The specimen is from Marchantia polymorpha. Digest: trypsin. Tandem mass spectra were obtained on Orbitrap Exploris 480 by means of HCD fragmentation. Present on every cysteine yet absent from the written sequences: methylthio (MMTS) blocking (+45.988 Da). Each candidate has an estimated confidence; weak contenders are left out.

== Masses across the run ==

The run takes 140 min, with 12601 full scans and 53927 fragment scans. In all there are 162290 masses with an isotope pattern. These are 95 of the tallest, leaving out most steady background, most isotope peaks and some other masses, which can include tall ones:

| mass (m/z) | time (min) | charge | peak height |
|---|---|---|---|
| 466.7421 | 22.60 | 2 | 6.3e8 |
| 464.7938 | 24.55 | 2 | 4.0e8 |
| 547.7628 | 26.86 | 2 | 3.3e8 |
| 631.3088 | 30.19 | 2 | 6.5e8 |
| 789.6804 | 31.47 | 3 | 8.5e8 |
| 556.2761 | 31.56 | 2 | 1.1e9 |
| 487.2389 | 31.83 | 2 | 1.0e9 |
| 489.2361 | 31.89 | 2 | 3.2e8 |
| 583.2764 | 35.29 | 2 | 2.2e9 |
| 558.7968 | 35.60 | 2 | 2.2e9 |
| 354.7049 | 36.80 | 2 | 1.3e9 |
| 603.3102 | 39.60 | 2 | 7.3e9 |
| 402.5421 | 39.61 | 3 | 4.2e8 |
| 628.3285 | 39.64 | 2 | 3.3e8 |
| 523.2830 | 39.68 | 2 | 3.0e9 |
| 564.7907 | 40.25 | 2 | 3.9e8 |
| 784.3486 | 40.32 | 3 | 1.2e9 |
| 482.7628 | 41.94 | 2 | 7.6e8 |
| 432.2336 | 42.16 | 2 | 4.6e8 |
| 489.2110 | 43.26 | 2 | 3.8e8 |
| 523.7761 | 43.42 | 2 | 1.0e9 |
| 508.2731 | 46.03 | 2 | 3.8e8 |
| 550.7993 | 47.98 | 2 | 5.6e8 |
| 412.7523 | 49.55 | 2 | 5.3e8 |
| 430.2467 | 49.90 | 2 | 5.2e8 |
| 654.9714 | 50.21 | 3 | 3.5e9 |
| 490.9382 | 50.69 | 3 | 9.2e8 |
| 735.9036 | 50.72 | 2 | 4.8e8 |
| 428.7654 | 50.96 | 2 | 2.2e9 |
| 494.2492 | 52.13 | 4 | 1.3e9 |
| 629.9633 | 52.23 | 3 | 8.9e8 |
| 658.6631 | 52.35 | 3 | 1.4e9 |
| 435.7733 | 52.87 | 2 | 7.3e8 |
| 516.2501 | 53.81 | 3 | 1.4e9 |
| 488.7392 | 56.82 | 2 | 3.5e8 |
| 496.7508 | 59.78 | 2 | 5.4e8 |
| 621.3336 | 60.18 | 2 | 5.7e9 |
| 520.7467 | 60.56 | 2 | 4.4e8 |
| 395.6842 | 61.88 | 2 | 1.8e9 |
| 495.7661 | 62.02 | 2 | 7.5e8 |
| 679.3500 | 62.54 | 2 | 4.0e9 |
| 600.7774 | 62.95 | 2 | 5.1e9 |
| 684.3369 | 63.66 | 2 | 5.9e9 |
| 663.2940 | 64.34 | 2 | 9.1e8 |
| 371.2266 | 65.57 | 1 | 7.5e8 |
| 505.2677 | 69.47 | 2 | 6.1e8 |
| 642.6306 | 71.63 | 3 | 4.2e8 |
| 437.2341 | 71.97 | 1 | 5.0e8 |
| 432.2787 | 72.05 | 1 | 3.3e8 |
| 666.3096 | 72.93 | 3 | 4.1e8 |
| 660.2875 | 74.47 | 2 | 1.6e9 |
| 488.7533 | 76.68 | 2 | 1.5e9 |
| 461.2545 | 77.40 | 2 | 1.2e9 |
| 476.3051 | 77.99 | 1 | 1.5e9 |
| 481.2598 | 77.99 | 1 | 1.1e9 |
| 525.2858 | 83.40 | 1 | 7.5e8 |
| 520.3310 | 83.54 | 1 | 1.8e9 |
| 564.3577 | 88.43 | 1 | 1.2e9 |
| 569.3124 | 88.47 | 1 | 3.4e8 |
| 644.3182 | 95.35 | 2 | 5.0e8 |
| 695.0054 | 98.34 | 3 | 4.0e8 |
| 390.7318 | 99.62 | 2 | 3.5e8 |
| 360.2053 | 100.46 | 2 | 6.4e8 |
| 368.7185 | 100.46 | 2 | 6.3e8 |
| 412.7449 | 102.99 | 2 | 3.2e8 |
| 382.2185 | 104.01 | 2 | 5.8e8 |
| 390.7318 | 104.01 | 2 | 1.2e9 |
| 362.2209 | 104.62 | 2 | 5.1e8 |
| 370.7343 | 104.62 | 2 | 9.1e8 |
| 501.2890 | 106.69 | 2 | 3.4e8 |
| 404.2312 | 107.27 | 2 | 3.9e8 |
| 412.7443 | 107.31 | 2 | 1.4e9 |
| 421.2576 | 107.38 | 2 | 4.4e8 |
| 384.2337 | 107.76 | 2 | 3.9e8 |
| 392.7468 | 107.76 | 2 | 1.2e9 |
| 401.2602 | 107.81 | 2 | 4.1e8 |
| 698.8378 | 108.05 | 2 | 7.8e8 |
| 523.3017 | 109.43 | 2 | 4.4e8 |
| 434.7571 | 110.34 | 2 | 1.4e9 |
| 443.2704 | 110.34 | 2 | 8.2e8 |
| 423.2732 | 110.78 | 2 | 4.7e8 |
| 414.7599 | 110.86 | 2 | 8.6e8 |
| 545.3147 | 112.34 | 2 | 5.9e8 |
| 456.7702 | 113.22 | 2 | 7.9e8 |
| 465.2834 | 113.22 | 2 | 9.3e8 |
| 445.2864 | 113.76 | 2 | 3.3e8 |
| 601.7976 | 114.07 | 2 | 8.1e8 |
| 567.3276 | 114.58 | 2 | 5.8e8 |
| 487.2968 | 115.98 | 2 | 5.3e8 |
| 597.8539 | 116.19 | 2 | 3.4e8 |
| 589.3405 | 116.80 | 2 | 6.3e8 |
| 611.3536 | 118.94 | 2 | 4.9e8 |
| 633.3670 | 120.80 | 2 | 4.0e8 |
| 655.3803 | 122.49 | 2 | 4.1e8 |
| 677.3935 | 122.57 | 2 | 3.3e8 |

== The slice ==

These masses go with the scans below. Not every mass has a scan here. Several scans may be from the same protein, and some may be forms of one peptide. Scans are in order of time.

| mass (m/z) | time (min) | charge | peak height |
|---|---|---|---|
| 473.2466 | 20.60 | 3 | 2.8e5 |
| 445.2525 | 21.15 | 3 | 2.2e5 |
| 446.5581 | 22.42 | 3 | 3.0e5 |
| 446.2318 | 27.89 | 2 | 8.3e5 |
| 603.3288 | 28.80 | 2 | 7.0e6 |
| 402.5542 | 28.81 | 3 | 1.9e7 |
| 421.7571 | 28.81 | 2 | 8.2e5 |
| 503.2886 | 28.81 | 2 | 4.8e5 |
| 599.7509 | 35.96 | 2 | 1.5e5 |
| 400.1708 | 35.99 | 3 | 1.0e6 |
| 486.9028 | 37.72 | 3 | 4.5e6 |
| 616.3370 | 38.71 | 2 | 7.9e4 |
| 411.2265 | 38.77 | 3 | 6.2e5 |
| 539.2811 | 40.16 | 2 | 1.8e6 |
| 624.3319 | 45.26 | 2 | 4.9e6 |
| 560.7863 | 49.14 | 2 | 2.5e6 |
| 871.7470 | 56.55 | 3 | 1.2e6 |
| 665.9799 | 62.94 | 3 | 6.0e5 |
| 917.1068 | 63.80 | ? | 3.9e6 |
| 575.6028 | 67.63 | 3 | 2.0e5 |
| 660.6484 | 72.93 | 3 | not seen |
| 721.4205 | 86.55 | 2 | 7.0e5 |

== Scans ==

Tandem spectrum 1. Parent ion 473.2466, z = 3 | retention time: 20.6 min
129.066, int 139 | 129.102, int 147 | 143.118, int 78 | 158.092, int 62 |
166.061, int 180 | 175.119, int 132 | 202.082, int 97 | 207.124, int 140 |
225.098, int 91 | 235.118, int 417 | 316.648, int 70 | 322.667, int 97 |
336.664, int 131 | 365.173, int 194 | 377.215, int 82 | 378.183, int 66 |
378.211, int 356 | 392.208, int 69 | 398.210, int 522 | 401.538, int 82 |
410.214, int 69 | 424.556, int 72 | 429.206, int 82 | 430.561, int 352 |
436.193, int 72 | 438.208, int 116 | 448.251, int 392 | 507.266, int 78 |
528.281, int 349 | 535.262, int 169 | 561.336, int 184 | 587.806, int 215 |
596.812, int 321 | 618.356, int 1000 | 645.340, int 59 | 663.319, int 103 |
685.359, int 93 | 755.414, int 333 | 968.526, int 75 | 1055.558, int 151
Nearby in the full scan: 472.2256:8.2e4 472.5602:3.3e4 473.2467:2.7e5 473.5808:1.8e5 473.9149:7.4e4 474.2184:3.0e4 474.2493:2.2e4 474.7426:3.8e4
Call: GAPHSNVHGIATTR
Probability: 99%
Source protein: Ubiquitin-specific protease family C19-related protein (MARPO_YA0007, A0A2R6VWY6)
Labelled peaks: b2 at 129.066; y1-17 at 158.092; y1 at 175.119; int. SN at 202.082; int. PH-28 at 207.124; int. HS at 225.098; int. PH at 235.118; y3 at 377.215; y7^2+ at 378.211; y11^3+ at 398.210; b9^2+ at 429.206; y12^3+ at 430.561; int. PHSN at 436.193; int. HSNV at 438.208; y4 at 448.251; y10^2+ at 528.281; int. PHSNV at 535.262; y5 at 561.336; y11-18^2+ at 587.806; y11^2+ at 596.812; y6 at 618.356; y12^2+ at 645.340; b7 at 663.319; y7 at 755.414; y9 at 968.526; y10 at 1055.558

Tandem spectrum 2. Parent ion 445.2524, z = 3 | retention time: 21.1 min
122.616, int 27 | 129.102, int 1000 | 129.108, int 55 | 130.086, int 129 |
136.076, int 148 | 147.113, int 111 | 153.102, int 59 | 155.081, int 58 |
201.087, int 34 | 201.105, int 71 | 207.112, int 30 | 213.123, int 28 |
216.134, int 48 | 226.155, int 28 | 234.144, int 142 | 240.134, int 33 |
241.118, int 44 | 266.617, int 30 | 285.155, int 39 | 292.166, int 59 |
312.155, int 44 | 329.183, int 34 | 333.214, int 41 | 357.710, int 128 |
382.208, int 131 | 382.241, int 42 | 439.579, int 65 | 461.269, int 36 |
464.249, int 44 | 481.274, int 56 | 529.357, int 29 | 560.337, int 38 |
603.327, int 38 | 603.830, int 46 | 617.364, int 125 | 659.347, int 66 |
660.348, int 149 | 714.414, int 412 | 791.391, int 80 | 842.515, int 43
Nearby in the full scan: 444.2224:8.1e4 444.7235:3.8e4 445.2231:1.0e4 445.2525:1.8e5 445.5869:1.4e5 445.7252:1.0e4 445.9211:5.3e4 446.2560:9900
Call: KEAYKPGVQVSK
Probability: 99%
Source protein: Ubiquitin-specific protease family C19-related protein (MARPO_YA0007, A0A2R6VWY6)
Labelled peaks: y1-18 at 129.102; y1-17 at 130.086; imm(Y) at 136.076; y1 at 147.113; int. PG at 155.081; int. EA at 201.087; y2-18 at 216.134; int. KP at 226.155; y2 at 234.144; b2-18 at 240.134; b2-17 at 241.118; int. GVQ at 285.155; int. YK at 292.166; b3-17 at 312.155; b3 at 329.183; y3 at 333.214; y7^2+ at 357.710; int. PGVQ at 382.208; precursor-17^3+ at 439.579; y4 at 461.269; int. PGVQV at 481.274; y5 at 560.337; y11^2+ at 603.327; y11^2+ M+1 at 603.830; y6 at 617.364; y7 at 714.414; y8 at 842.515

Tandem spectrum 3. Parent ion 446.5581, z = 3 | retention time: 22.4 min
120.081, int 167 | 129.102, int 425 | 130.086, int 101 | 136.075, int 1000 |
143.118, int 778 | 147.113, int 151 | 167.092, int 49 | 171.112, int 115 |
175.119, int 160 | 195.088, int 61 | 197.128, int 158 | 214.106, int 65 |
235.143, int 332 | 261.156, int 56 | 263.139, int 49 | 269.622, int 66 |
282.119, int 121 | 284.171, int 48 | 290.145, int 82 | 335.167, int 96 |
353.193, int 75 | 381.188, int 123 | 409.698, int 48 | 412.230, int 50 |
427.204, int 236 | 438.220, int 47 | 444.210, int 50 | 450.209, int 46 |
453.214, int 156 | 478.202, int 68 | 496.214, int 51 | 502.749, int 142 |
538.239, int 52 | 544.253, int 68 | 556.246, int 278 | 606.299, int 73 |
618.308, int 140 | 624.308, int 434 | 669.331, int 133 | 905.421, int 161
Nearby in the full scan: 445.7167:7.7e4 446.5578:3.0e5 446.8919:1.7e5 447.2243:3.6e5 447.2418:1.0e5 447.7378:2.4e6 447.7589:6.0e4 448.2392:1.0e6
Call: GLYVSGHPDQHK
Probability: 99%
Source protein: Ubiquitin-specific protease family C19-related protein (MARPO_YA0007, A0A2R6VWY6)
Labelled peaks: y1-18 at 129.102; y1-17 at 130.086; imm(Y) at 136.075; a2 at 143.118; y1 at 147.113; int. GH-28 at 167.092; b2 at 171.112; int. GH at 195.088; int. YV-28 at 235.143; int. YV at 263.139; int. SGH at 282.119; y2 at 284.171; y6^2+ at 381.188; y7^2+ at 409.698; y3 at 412.230; y8-18^2+ at 444.210; y8^2+ at 453.214; int. HPDQ at 478.202; y9^2+ at 502.749; y5-18 at 606.299; y5 at 624.308; precursor^2+ at 669.331; y8 at 905.421

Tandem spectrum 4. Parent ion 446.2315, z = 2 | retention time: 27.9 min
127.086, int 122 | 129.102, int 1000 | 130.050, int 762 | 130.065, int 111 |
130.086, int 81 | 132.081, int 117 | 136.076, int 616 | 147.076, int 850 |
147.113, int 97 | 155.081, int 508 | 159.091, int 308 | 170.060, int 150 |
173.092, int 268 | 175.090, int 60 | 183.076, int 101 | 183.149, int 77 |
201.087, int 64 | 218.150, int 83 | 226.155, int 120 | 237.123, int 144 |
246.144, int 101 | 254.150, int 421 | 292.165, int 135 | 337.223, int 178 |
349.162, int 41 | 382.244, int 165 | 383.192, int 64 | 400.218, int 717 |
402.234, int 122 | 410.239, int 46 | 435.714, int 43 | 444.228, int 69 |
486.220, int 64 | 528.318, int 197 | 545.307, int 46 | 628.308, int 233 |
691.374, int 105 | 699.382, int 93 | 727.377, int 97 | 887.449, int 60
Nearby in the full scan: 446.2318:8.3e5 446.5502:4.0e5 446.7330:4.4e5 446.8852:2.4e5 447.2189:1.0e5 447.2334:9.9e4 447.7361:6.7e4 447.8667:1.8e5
Call: EAYKPGVQ
Probability: 99%
Source protein: Ubiquitin-specific protease family C19-related protein (MARPO_YA0007, A0A2R6VWY6)
Labelled peaks: int. PG-28 at 127.086; y1-17 at 130.050; imm(Y) at 136.076; y1 at 147.076; int. PG at 155.081; a2 at 173.092; b2-18 at 183.076; b2 at 201.087; int. KP at 226.155; y2 at 246.144; int. PGV at 254.150; int. YK at 292.165; int. KPGV at 382.244; y4-17 at 383.192; y4 at 400.218; y5 at 528.318; b6-18 at 628.308; y6 at 691.374; b7-18 at 727.377

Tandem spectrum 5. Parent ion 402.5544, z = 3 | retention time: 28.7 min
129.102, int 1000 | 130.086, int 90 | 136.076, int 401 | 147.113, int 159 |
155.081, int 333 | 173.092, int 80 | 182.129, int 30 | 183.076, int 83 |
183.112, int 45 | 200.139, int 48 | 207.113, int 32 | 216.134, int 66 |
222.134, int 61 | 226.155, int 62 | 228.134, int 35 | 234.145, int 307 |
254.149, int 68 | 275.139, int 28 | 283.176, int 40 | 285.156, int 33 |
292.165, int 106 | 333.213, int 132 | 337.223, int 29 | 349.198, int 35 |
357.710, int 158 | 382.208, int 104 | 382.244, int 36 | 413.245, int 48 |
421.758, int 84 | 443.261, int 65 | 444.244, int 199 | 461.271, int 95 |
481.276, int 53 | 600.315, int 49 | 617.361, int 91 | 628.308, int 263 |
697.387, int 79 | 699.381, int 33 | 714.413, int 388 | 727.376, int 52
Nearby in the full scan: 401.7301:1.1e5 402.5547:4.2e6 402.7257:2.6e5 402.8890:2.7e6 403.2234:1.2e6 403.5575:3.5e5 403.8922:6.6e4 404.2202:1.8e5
Against scan 2, this peptide measures about 128.09 Da lighter. Shared peaks include scan 2's y1, y2, y3, y4, y6, y7 and y7^2+.
Call: EAYKPGVQVSK
Probability: 99%
Source protein: Ubiquitin-specific protease family C19-related protein (MARPO_YA0007, A0A2R6VWY6)
Labelled peaks: y1-18 at 129.102; y1-17 at 130.086; imm(Y) at 136.076; y1 at 147.113; int. PG at 155.081; a2 at 173.092; b2-18 at 183.076; int. VQ-28 at 200.139; y2-18 at 216.134; y4-18^2+ at 222.134; int. KP at 226.155; int. VQ at 228.134; y2 at 234.145; int. PGV at 254.149; int. KPG at 283.176; int. GVQ at 285.156; int. YK at 292.165; y3 at 333.213; y7-17^2+ at 349.198; y7^2+ at 357.710; int. PGVQ at 382.208; int. KPGV at 382.244; y8-17^2+ at 413.245; y8^2+ at 421.758; y4-18 at 443.261; y4-17 at 444.244; y4 at 461.271; int. PGVQV at 481.276; y6 at 617.361; b6-18 at 628.308; y7-17 at 697.387; y7 at 714.413; b7-18 at 727.376

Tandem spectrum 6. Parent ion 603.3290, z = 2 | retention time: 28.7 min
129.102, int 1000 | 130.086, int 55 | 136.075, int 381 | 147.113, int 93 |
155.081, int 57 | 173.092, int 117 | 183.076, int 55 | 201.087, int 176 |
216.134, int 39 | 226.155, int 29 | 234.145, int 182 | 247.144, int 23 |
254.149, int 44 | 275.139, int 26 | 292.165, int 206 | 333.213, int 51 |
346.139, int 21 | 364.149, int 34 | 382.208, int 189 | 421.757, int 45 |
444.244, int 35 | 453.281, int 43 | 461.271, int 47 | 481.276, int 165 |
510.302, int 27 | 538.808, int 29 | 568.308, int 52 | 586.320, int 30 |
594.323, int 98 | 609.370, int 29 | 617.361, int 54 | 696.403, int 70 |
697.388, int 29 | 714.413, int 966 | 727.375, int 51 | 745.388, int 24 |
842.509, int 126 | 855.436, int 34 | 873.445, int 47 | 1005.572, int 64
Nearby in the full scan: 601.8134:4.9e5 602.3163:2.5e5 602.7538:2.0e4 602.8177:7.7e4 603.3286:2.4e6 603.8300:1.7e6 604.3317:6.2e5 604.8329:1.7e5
Same neutral mass as scan 5, in a different charge state and at about the same time. Shared peaks include scan 5's y1, y2, y3, y4, y6, y7 and y8^2+.
Call: EAYKPGVQVSK
Probability: 99%
Source protein: Ubiquitin-specific protease family C19-related protein (MARPO_YA0007, A0A2R6VWY6)
Labelled peaks: y1-18 at 129.102; y1-17 at 130.086; imm(Y) at 136.075; y1 at 147.113; int. PG at 155.081; a2 at 173.092; b2-18 at 183.076; b2 at 201.087; y2-18 at 216.134; int. KP at 226.155; y2 at 234.145; int. PGV at 254.149; int. YK at 292.165; y3 at 333.213; b3-18 at 346.139; b3 at 364.149; int. PGVQ at 382.208; y8^2+ at 421.757; y4-17 at 444.244; y4 at 461.271; int. PGVQV at 481.276; y10^2+ at 538.808; int. PGVQVS at 568.308; precursor-18^2+ at 594.323; y6 at 617.361; y7-18 at 696.403; y7-17 at 697.388; y7 at 714.413; b7-18 at 727.375; b7 at 745.388; y8 at 842.509; b8-18 at 855.436; b8 at 873.445; y9 at 1005.572

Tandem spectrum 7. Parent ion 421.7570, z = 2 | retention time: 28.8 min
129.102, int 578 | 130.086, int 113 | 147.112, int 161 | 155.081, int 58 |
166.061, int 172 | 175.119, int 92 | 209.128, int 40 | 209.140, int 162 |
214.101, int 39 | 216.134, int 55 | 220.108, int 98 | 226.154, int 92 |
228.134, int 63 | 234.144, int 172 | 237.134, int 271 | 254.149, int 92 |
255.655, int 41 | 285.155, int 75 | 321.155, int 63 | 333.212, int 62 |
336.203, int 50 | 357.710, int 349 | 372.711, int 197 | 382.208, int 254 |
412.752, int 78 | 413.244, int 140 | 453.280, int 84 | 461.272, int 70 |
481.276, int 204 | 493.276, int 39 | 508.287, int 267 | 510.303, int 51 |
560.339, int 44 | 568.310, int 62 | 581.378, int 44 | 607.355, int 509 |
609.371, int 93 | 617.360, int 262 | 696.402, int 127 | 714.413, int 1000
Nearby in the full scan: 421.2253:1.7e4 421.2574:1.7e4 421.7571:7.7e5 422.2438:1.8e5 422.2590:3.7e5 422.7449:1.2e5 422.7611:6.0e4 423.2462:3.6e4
Compared with scan 5, the neutral mass is about 363.14 Da lighter. The two peak together, so the shorter may have broken off the longer in the ion source. The peaks in common include scan 5's y1, y2, y3, y4, y6, y7 and y7^2+.
Call: KPGVQVSK
Probability: 99%
Source protein: Ubiquitin-specific protease family C19-related protein (MARPO_YA0007, A0A2R6VWY6)
Labelled peaks: y1-18 at 129.102; y1-17 at 130.086; y1 at 147.112; int. PG at 155.081; b2-17 at 209.128; y2-18 at 216.134; b2 at 226.154; int. VQ at 228.134; y2 at 234.144; int. PGV at 254.149; b5^2+ at 255.655; int. GVQ at 285.155; y3 at 333.212; y7^2+ at 357.710; int. PGVQ at 382.208; precursor-18^2+ at 412.752; precursor-17^2+ at 413.244; y4 at 461.272; int. PGVQV at 481.276; b5-17 at 493.276; b5 at 510.303; y5 at 560.339; int. PGVQVS at 568.310; a6 at 581.378; b6 at 609.371; y6 at 617.360; b7 at 696.402; y7 at 714.413

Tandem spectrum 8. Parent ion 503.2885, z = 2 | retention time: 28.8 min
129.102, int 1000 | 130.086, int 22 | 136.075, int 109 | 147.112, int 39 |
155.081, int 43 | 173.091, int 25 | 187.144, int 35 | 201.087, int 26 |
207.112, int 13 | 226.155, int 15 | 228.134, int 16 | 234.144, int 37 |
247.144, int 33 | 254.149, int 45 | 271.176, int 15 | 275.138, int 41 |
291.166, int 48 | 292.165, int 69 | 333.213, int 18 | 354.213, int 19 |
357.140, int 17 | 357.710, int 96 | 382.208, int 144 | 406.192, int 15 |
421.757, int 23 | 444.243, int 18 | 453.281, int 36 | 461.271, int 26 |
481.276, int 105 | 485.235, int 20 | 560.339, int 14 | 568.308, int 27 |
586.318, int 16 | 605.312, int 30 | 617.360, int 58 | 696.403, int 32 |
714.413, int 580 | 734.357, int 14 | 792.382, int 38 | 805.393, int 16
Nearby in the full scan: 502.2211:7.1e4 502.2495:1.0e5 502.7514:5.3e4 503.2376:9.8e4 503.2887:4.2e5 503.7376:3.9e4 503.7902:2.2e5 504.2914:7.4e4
Compared with scan 7, this peptide measures about 163.06 Da heavier. The two peak together, so the shorter may have broken off the longer in the ion source. Recurring here: that scan's y1, y2, y3, y4, y5, y6, y7 and y7^2+.
Call: YKPGVQVSK
Probability: 99%
Source protein: Ubiquitin-specific protease family C19-related protein (MARPO_YA0007, A0A2R6VWY6)
Labelled peaks: y1-18 at 129.102; y1-17 at 130.086; imm(Y) at 136.075; y1 at 147.112; y2 at 234.144; int. PGV at 254.149; b2-17 at 275.138; b2 at 292.165; y3 at 333.213; y7^2+ at 357.710; int. PGVQ at 382.208; y8^2+ at 421.757; y4-17 at 444.243; y4 at 461.271; int. PGVQV at 481.276; y5 at 560.339; int. PGVQVS at 568.308; y6 at 617.360; y7-18 at 696.403; y7 at 714.413

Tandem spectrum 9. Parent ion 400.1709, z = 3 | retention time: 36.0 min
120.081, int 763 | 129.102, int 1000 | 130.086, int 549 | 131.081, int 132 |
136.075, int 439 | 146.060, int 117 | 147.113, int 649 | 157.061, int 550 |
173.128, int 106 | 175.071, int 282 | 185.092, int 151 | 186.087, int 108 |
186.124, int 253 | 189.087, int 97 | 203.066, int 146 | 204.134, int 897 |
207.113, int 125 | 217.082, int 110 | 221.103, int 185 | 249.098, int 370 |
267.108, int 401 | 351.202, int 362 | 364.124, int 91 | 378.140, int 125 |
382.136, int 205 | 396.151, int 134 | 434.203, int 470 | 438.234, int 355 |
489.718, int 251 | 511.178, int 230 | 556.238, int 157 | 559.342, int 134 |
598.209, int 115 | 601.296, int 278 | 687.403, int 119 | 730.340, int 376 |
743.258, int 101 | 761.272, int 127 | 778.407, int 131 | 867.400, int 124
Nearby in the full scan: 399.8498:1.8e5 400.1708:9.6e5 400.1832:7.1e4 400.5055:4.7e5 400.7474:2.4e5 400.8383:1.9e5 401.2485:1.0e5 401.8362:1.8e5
Call: SDEHEYSFGK
Probability: 99%
Source protein: Ubiquitin-specific protease family C19-related protein (MARPO_YA0007, A0A2R6VWY6)
Labelled peaks: imm(F) at 120.081; y1-18 at 129.102; y1-17 at 130.086; imm(Y) at 136.075; y1 at 147.113; a2 at 175.071; y2-18 at 186.124; b2 at 203.066; y2 at 204.134; int. EH-18 at 249.098; int. EH at 267.108; y3 at 351.202; int. DEH-18 at 364.124; int. EHE-18 at 378.140; int. DEH at 382.136; int. EHE at 396.151; y7^2+ at 434.203; y4 at 438.234; y8-18^2+ at 489.718; int. DEHE at 511.178; y9^2+ at 556.238; b5 at 598.209; y5 at 601.296; y6 at 730.340; b6-18 at 743.258; b6 at 761.272; y7 at 867.400

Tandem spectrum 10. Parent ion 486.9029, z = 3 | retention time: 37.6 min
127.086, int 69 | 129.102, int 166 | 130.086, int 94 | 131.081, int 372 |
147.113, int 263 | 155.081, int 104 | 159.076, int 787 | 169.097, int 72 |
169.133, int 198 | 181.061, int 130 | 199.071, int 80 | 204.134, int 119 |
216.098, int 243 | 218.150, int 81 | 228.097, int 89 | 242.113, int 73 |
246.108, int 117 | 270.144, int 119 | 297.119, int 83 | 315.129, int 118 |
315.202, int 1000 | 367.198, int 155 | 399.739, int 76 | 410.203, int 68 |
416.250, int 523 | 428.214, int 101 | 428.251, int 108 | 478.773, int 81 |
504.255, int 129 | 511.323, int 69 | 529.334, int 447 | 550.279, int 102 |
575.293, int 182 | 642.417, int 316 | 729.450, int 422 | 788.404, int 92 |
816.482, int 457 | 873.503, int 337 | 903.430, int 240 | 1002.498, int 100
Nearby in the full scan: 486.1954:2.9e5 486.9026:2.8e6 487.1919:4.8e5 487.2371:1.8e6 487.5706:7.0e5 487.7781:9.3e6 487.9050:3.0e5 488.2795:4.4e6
Call: SQSGPVDNVAHYGK
Probability: 99%
Source protein: Ubiquitin-specific protease family C19-related protein (MARPO_YA0007, A0A2R6VWY6)
Labelled peaks: y1-18 at 129.102; y1-17 at 130.086; y1 at 147.113; b2-17 at 199.071; y2 at 204.134; b2 at 216.098; int. SGP at 242.113; y3 at 367.198; int. VDNV at 428.214; y4 at 504.255; y10^2+ at 550.279; y5 at 575.293; y7 at 788.404; y8 at 903.430; y9 at 1002.498

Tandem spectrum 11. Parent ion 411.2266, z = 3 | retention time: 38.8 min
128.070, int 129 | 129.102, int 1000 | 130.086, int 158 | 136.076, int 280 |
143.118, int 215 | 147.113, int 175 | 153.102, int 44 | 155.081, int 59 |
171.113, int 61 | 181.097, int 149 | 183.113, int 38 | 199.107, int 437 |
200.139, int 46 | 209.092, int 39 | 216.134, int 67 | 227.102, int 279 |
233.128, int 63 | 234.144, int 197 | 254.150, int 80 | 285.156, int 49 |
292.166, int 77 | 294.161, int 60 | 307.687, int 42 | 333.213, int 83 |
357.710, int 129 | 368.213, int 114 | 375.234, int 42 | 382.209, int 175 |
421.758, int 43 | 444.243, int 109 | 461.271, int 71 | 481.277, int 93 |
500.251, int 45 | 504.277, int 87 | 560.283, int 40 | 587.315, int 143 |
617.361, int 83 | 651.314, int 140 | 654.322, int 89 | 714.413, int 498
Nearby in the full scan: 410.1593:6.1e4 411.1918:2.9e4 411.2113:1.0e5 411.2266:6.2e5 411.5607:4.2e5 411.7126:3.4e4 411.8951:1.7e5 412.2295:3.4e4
Against scan 6, the neutral mass is about 26.01 Da heavier. The peaks in common include that scan's y1, y2, y3, y4, y6, y7 and y8^2+. Moved by the same mass: scan 6's b2 to 227.102.
Call: (+26)-EAYKPGVQVSK
Probability: 85%
Source protein: Ubiquitin-specific protease family C19-related protein (MARPO_YA0007, A0A2R6VWY6)
Labelled peaks: a1 at 128.070; y1-18 at 129.102; y1-17 at 130.086; imm(Y) at 136.076; y1 at 147.113; int. PG at 155.081; a2 at 199.107; b2-18 at 209.092; y2-18 at 216.134; b2 at 227.102; y2 at 234.144; int. PGV at 254.150; int. GVQ at 285.156; int. YK at 292.166; y3 at 333.213; y7^2+ at 357.710; int. PGVQ at 382.209; y8^2+ at 421.758; y4-17 at 444.243; y4 at 461.271; int. PGVQV at 481.277; b4-18 at 500.251; y6 at 617.361; b6-18 at 654.322; y7 at 714.413

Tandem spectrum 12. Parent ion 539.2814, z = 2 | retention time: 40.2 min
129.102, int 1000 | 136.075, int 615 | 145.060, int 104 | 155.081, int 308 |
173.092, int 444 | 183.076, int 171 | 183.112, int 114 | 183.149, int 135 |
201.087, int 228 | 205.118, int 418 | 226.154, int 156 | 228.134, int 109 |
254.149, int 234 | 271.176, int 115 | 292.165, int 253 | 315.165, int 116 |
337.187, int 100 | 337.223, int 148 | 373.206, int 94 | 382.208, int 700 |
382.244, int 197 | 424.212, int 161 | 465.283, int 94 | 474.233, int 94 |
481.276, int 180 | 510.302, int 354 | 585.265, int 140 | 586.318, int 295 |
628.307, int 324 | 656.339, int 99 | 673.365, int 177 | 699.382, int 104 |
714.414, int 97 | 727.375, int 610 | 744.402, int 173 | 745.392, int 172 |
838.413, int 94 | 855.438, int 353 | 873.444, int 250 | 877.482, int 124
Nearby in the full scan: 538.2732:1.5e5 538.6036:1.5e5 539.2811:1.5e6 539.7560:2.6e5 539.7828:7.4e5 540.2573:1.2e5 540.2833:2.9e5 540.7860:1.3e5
Relative to scan 6, this peptide measures about 128.10 Da lighter. The peaks in common include that scan's b2, b7 and b8. Shifted by that mass: that scan's y3 to 205.118 (y2 here), y7 to 586.318 (y6 here), y8 to 714.414 (y7 here), y9 to 877.482 (y8 here).
Call: EAYKPGVQVS
Probability: 99%
Source protein: Ubiquitin-specific protease family C19-related protein (MARPO_YA0007, A0A2R6VWY6)
Labelled peaks: imm(Y) at 136.075; int. PG at 155.081; a2 at 173.092; b2-18 at 183.076; b2 at 201.087; y2 at 205.118; int. KP at 226.154; int. VQ at 228.134; int. PGV at 254.149; int. YK at 292.165; y3-18 at 315.165; int. PGVQ at 382.208; int. KPGV at 382.244; b4-18 at 474.233; int. PGVQV at 481.276; y6 at 586.318; b6-18 at 628.307; y7 at 714.414; b7-18 at 727.375; b7 at 745.392; b8-18 at 855.438; b8 at 873.444; y8 at 877.482

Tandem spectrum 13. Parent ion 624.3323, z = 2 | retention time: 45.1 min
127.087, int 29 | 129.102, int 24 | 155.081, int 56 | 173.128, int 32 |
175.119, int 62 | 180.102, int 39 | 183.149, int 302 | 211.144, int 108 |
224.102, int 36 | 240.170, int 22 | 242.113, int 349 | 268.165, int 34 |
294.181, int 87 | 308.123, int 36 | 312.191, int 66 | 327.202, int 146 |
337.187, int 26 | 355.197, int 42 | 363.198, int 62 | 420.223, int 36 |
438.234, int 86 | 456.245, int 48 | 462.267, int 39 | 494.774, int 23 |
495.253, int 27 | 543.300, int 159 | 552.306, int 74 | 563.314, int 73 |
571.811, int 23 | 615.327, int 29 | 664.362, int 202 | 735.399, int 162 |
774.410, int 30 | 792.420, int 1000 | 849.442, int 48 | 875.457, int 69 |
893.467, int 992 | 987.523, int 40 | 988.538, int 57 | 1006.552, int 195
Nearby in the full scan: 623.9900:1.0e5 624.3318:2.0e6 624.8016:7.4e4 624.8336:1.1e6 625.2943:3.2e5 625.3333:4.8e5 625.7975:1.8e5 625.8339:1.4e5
Call: SGPLTGATTVSTR
Probability: 99%
Source protein: Ubiquitin-specific protease family C19-related protein (MARPO_YA0007, A0A2R6VWY6)
Labelled peaks: int. GP-28 at 127.087; int. GP at 155.081; y1 at 175.119; int. PL-28 at 183.149; int. PL at 211.144; b3-18 at 224.102; b3 at 242.113; int. GPL at 268.165; int. PLT-18 at 294.181; int. PLT at 312.191; a4 at 327.202; b4-18 at 337.187; b4 at 355.197; y3 at 363.198; b5-18 at 438.234; b5 at 456.245; y4 at 462.267; y10-18^2+ at 494.774; b6-18 at 495.253; y11-18^2+ at 543.300; y11^2+ at 552.306; y5 at 563.314; y12-18^2+ at 571.811; precursor-18^2+ at 615.327; y6 at 664.362; y7 at 735.399; y8-18 at 774.410; y8 at 792.420; y9-18 at 875.457; y9 at 893.467; y10-18 at 988.538; y10 at 1006.552

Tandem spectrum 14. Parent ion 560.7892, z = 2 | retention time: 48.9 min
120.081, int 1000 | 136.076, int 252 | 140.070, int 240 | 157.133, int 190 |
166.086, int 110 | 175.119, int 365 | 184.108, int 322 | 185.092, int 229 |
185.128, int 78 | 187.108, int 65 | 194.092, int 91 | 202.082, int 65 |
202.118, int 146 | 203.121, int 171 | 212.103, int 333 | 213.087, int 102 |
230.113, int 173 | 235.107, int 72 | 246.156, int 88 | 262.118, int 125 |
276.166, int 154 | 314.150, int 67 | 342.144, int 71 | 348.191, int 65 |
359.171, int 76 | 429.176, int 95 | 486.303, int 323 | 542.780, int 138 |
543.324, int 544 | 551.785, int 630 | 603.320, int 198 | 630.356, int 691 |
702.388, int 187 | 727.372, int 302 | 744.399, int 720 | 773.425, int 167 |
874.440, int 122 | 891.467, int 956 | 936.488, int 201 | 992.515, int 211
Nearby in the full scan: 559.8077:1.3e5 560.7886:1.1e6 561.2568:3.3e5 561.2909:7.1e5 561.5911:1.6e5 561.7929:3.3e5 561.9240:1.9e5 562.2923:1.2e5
Call: QTFNSGPLTR
Probability: 99%
Source protein: Ubiquitin-specific protease family C19-related protein (MARPO_YA0007, A0A2R6VWY6)
Labelled peaks: imm(F) at 120.081; y1 at 175.119; int. NS at 202.082; a2 at 202.118; b2-18 at 212.103; b2-17 at 213.087; b2 at 230.113; int. FN at 262.118; y2 at 276.166; b3-18 at 359.171; y4 at 486.303; y5 at 543.324; precursor-18^2+ at 551.785; y6 at 630.356; y7-17 at 727.372; y7 at 744.399; y8-17 at 874.440; y8 at 891.467; y9 at 992.515

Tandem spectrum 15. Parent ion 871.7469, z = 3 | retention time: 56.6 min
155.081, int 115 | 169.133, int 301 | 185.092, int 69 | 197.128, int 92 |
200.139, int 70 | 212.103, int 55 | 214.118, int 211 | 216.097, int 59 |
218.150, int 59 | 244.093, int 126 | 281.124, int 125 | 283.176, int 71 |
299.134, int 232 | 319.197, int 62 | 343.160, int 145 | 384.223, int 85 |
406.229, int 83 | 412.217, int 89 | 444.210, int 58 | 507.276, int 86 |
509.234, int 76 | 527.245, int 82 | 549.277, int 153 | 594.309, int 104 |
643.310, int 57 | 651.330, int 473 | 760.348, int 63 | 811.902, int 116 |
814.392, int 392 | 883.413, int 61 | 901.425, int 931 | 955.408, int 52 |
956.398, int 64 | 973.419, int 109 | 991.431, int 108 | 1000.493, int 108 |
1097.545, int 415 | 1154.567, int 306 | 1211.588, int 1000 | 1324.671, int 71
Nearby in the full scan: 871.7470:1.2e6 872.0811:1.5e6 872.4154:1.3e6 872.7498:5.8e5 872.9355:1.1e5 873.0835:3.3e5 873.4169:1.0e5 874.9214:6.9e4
Call: VNETTSQSGSPSNIGGPVSYGSTSTAK
Probability: 99%
Source protein: Ubiquitin-specific protease family C19-related protein (MARPO_YA0007, A0A2R6VWY6)
Labelled peaks: int. GP at 155.081; int. PV-28 at 169.133; int. SP at 185.092; int. PV at 197.128; y2-18 at 200.139; int. GGP at 212.103; b2 at 214.118; int. SQ at 216.097; y2 at 218.150; int. NE at 244.093; int. PSN-18 at 281.124; int. PSN at 299.134; y3 at 319.197; b3 at 343.160; y4 at 406.229; int. PSNI at 412.217; b4 at 444.210; y5 at 507.276; b5-18 at 527.245; y11^2+ at 549.277; y6 at 594.309; y7 at 651.330; b7 at 760.348; y17^2+ at 811.902; y8 at 814.392; y9-18 at 883.413; y9 at 901.425; b10-18 at 973.419; b10 at 991.431; y10 at 1000.493; y11 at 1097.545; y12 at 1154.567; y13 at 1211.588; y14 at 1324.671

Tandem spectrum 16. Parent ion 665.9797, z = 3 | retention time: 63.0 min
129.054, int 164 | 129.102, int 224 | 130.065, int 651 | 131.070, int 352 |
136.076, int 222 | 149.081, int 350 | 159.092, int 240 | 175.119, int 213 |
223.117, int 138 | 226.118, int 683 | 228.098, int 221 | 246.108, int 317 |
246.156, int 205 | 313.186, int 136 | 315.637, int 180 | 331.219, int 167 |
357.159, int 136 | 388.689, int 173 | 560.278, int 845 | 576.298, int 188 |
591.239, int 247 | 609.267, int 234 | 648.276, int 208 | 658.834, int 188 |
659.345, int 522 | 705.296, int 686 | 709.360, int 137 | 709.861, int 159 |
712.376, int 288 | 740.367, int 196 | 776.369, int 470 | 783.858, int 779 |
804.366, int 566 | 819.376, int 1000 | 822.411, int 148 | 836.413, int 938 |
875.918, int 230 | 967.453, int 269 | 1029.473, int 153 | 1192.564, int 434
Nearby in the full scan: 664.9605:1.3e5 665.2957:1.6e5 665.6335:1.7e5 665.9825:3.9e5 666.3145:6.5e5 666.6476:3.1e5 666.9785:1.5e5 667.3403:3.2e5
Call: DRGATM(ox)GVPQMPYTGGDVK
Probability: 90%
Source protein: Ubiquitin-specific protease family C19-related protein (MARPO_YA0007, A0A2R6VWY6)
Labelled peaks: y1-18 at 129.102; imm(Y) at 136.076; b6-18^2+ at 315.637; int. PQM at 357.159; y6 at 576.298; int. PYTGGD at 591.239; b6 at 648.276; b7 at 705.296; b8-64 at 740.367; a8 at 776.369; b8 at 804.366; y8 at 836.413; y9 at 967.453; b10 at 1029.473; y11 at 1192.564

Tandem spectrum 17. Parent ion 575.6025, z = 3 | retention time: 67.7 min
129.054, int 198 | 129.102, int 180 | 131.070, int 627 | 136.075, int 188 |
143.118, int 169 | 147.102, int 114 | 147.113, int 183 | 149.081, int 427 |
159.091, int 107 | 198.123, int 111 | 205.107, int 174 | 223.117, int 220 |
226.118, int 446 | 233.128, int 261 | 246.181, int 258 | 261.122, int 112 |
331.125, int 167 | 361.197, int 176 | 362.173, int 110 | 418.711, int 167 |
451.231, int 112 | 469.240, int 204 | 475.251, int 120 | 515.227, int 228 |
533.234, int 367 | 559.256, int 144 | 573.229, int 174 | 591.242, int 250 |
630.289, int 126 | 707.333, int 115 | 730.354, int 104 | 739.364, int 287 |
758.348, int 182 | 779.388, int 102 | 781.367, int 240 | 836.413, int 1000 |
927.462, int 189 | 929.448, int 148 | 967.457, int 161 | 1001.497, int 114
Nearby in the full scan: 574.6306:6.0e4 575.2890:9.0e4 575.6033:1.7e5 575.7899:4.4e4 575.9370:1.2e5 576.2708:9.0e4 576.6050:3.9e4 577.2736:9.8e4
Against scan 16, this peptide measures about 271.13 Da lighter. Recurring here: scan 16's y8 and y9. Moved by the same mass: that scan's b8 to 533.234 (b6 here), b10 to 758.348 (b8 here).
Call: GATM(ox)GVPQMPYTGGDVK
Probability: 98%
Source protein: Ubiquitin-specific protease family C19-related protein (MARPO_YA0007, A0A2R6VWY6)
Labelled peaks: y1-18 at 129.102; imm(Y) at 136.075; y1 at 147.113; y2 at 246.181; int. TGGD at 331.125; int. PYT at 362.173; y8^2+ at 418.711; b6-64 at 469.240; y5 at 475.251; b6-18 at 515.227; b6 at 533.234; int. PYTGGD at 591.242; b7 at 630.289; a8 at 730.354; y7 at 739.364; b8 at 758.348; y8 at 836.413; y9 at 967.457

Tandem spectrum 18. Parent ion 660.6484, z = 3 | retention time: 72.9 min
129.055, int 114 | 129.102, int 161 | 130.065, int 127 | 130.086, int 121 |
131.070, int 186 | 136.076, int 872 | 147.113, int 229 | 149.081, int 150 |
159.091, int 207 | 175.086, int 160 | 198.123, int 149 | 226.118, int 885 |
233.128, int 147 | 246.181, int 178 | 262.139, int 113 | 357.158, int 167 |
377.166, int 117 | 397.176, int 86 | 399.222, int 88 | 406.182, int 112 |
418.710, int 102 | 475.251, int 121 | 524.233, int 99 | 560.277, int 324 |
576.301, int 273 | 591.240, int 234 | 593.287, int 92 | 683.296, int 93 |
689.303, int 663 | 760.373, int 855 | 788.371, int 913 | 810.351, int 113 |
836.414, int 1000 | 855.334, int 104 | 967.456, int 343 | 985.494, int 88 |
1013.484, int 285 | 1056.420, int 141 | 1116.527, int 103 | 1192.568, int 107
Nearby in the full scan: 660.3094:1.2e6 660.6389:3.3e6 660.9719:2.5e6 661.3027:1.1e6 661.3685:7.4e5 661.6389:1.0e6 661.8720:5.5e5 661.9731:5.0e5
Against scan 16, the neutral mass is about 15.99 Da lighter. Recurring here: that scan's y6, y8, y9 and y11. Shifted by that mass: scan 16's b7 to 689.303, b8 to 788.371, b10 to 1013.484.
Call: DRGATMGVPQMPYTGGDVK
Probability: 90%
Source protein: Ubiquitin-specific protease family C19-related protein (MARPO_YA0007, A0A2R6VWY6)
Labelled peaks: y1-18 at 129.102; y1-17 at 130.086; imm(Y) at 136.076; y1 at 147.113; int. PQ-28 at 198.123; int. PQ at 226.118; y2 at 246.181; int. PQM at 357.158; y8^2+ at 418.710; y5 at 475.251; y6 at 576.301; int. PYTGGD at 591.240; b7 at 689.303; a8 at 760.373; b8 at 788.371; y8 at 836.414; y9 at 967.456; a10 at 985.494; b10 at 1013.484; y11 at 1192.568

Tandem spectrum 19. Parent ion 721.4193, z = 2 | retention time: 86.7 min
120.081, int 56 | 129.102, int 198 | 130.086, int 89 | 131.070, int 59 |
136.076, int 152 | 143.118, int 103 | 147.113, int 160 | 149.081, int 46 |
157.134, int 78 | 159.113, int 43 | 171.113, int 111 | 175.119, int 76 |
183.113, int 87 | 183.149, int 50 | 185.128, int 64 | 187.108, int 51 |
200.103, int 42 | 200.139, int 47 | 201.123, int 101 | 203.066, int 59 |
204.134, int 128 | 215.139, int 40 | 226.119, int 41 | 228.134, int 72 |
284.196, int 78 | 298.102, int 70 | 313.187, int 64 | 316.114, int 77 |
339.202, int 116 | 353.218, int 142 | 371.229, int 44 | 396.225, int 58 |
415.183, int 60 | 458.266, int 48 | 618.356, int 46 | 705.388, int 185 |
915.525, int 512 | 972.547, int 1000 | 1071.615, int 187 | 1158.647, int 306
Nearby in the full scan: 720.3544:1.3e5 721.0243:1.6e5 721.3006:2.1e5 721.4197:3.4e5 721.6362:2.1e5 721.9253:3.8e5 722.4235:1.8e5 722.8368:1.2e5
Call: GLISVGPISTTGAIR
Probability: 99%
Source protein: Ubiquitin-specific protease family C19-related protein (MARPO_YA0007, A0A2R6VWY6)
Labelled peaks: a2 at 143.118; int. AI-28 at 157.134; int. SV-28 at 159.113; b2 at 171.113; y1 at 175.119; int. IS-18 at 183.113; int. AI at 185.128; int. SV at 187.108; int. IS at 201.123; b3 at 284.196; b4-18 at 353.218; b4 at 371.229; y9^2+ at 458.266; y6 at 618.356; y7 at 705.388; y9 at 915.525; y10 at 972.547; y11 at 1071.615; y12 at 1158.647

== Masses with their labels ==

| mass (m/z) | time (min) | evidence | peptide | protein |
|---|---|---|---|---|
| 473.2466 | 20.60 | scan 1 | GAPHSNVHGIATTR | Ubiquitin-specific protease family C19-related protein (A0A2R6VWY6) |
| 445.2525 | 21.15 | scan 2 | KEAYKPGVQVSK | Ubiquitin-specific protease family C19-related protein (A0A2R6VWY6) |
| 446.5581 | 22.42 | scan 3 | GLYVSGHPDQHK | Ubiquitin-specific protease family C19-related protein (A0A2R6VWY6) |
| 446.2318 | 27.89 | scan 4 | EAYKPGVQ | Ubiquitin-specific protease family C19-related protein (A0A2R6VWY6) |
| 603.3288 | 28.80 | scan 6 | EAYKPGVQVSK | Ubiquitin-specific protease family C19-related protein (A0A2R6VWY6) |
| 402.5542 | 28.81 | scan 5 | EAYKPGVQVSK | Ubiquitin-specific protease family C19-related protein (A0A2R6VWY6) |
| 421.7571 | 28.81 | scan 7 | KPGVQVSK | Ubiquitin-specific protease family C19-related protein (A0A2R6VWY6) |
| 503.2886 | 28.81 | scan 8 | YKPGVQVSK | Ubiquitin-specific protease family C19-related protein (A0A2R6VWY6) |
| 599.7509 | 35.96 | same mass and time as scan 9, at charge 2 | SDEHEYSFGK | Ubiquitin-specific protease family C19-related protein (A0A2R6VWY6) |
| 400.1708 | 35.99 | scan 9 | SDEHEYSFGK | Ubiquitin-specific protease family C19-related protein (A0A2R6VWY6) |
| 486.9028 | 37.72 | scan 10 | SQSGPVDNVAHYGK | Ubiquitin-specific protease family C19-related protein (A0A2R6VWY6) |
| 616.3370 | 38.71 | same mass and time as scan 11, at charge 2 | (+26)-EAYKPGVQVSK | Ubiquitin-specific protease family C19-related protein (A0A2R6VWY6) |
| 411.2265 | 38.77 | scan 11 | (+26)-EAYKPGVQVSK | Ubiquitin-specific protease family C19-related protein (A0A2R6VWY6) |
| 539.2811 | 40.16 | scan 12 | EAYKPGVQVS | Ubiquitin-specific protease family C19-related protein (A0A2R6VWY6) |
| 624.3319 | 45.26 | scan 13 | SGPLTGATTVSTR | Ubiquitin-specific protease family C19-related protein (A0A2R6VWY6) |
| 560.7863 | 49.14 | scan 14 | QTFNSGPLTR | Ubiquitin-specific protease family C19-related protein (A0A2R6VWY6) |
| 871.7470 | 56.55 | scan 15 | VNETTSQSGSPSNIGGPVSYGSTSTAK | Ubiquitin-specific protease family C19-related protein (A0A2R6VWY6) |
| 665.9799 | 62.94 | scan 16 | DRGATM(ox)GVPQMPYTGGDVK | Ubiquitin-specific protease family C19-related protein (A0A2R6VWY6) |
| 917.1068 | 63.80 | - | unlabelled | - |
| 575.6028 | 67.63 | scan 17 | GATM(ox)GVPQMPYTGGDVK | Ubiquitin-specific protease family C19-related protein (A0A2R6VWY6) |
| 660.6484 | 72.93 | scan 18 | DRGATMGVPQMPYTGGDVK | Ubiquitin-specific protease family C19-related protein (A0A2R6VWY6) |
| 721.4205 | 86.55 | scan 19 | GLISVGPISTTGAIR | Ubiquitin-specific protease family C19-related protein (A0A2R6VWY6) |

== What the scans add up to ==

- Scans 1, 2, 3, 4, 5, 6, 7, 8, 9, 10, 11, 12, 13, 14, 15, 16, 17, 18 and 19: 16 peptides of Ubiquitin-specific protease family C19-related protein (MARPO_YA0007, A0A2R6VWY6). These scans cover residues 2-15, 24-54, 123-157, 167-193, 211-225, 227-240 and 255-264 of its 534 residues.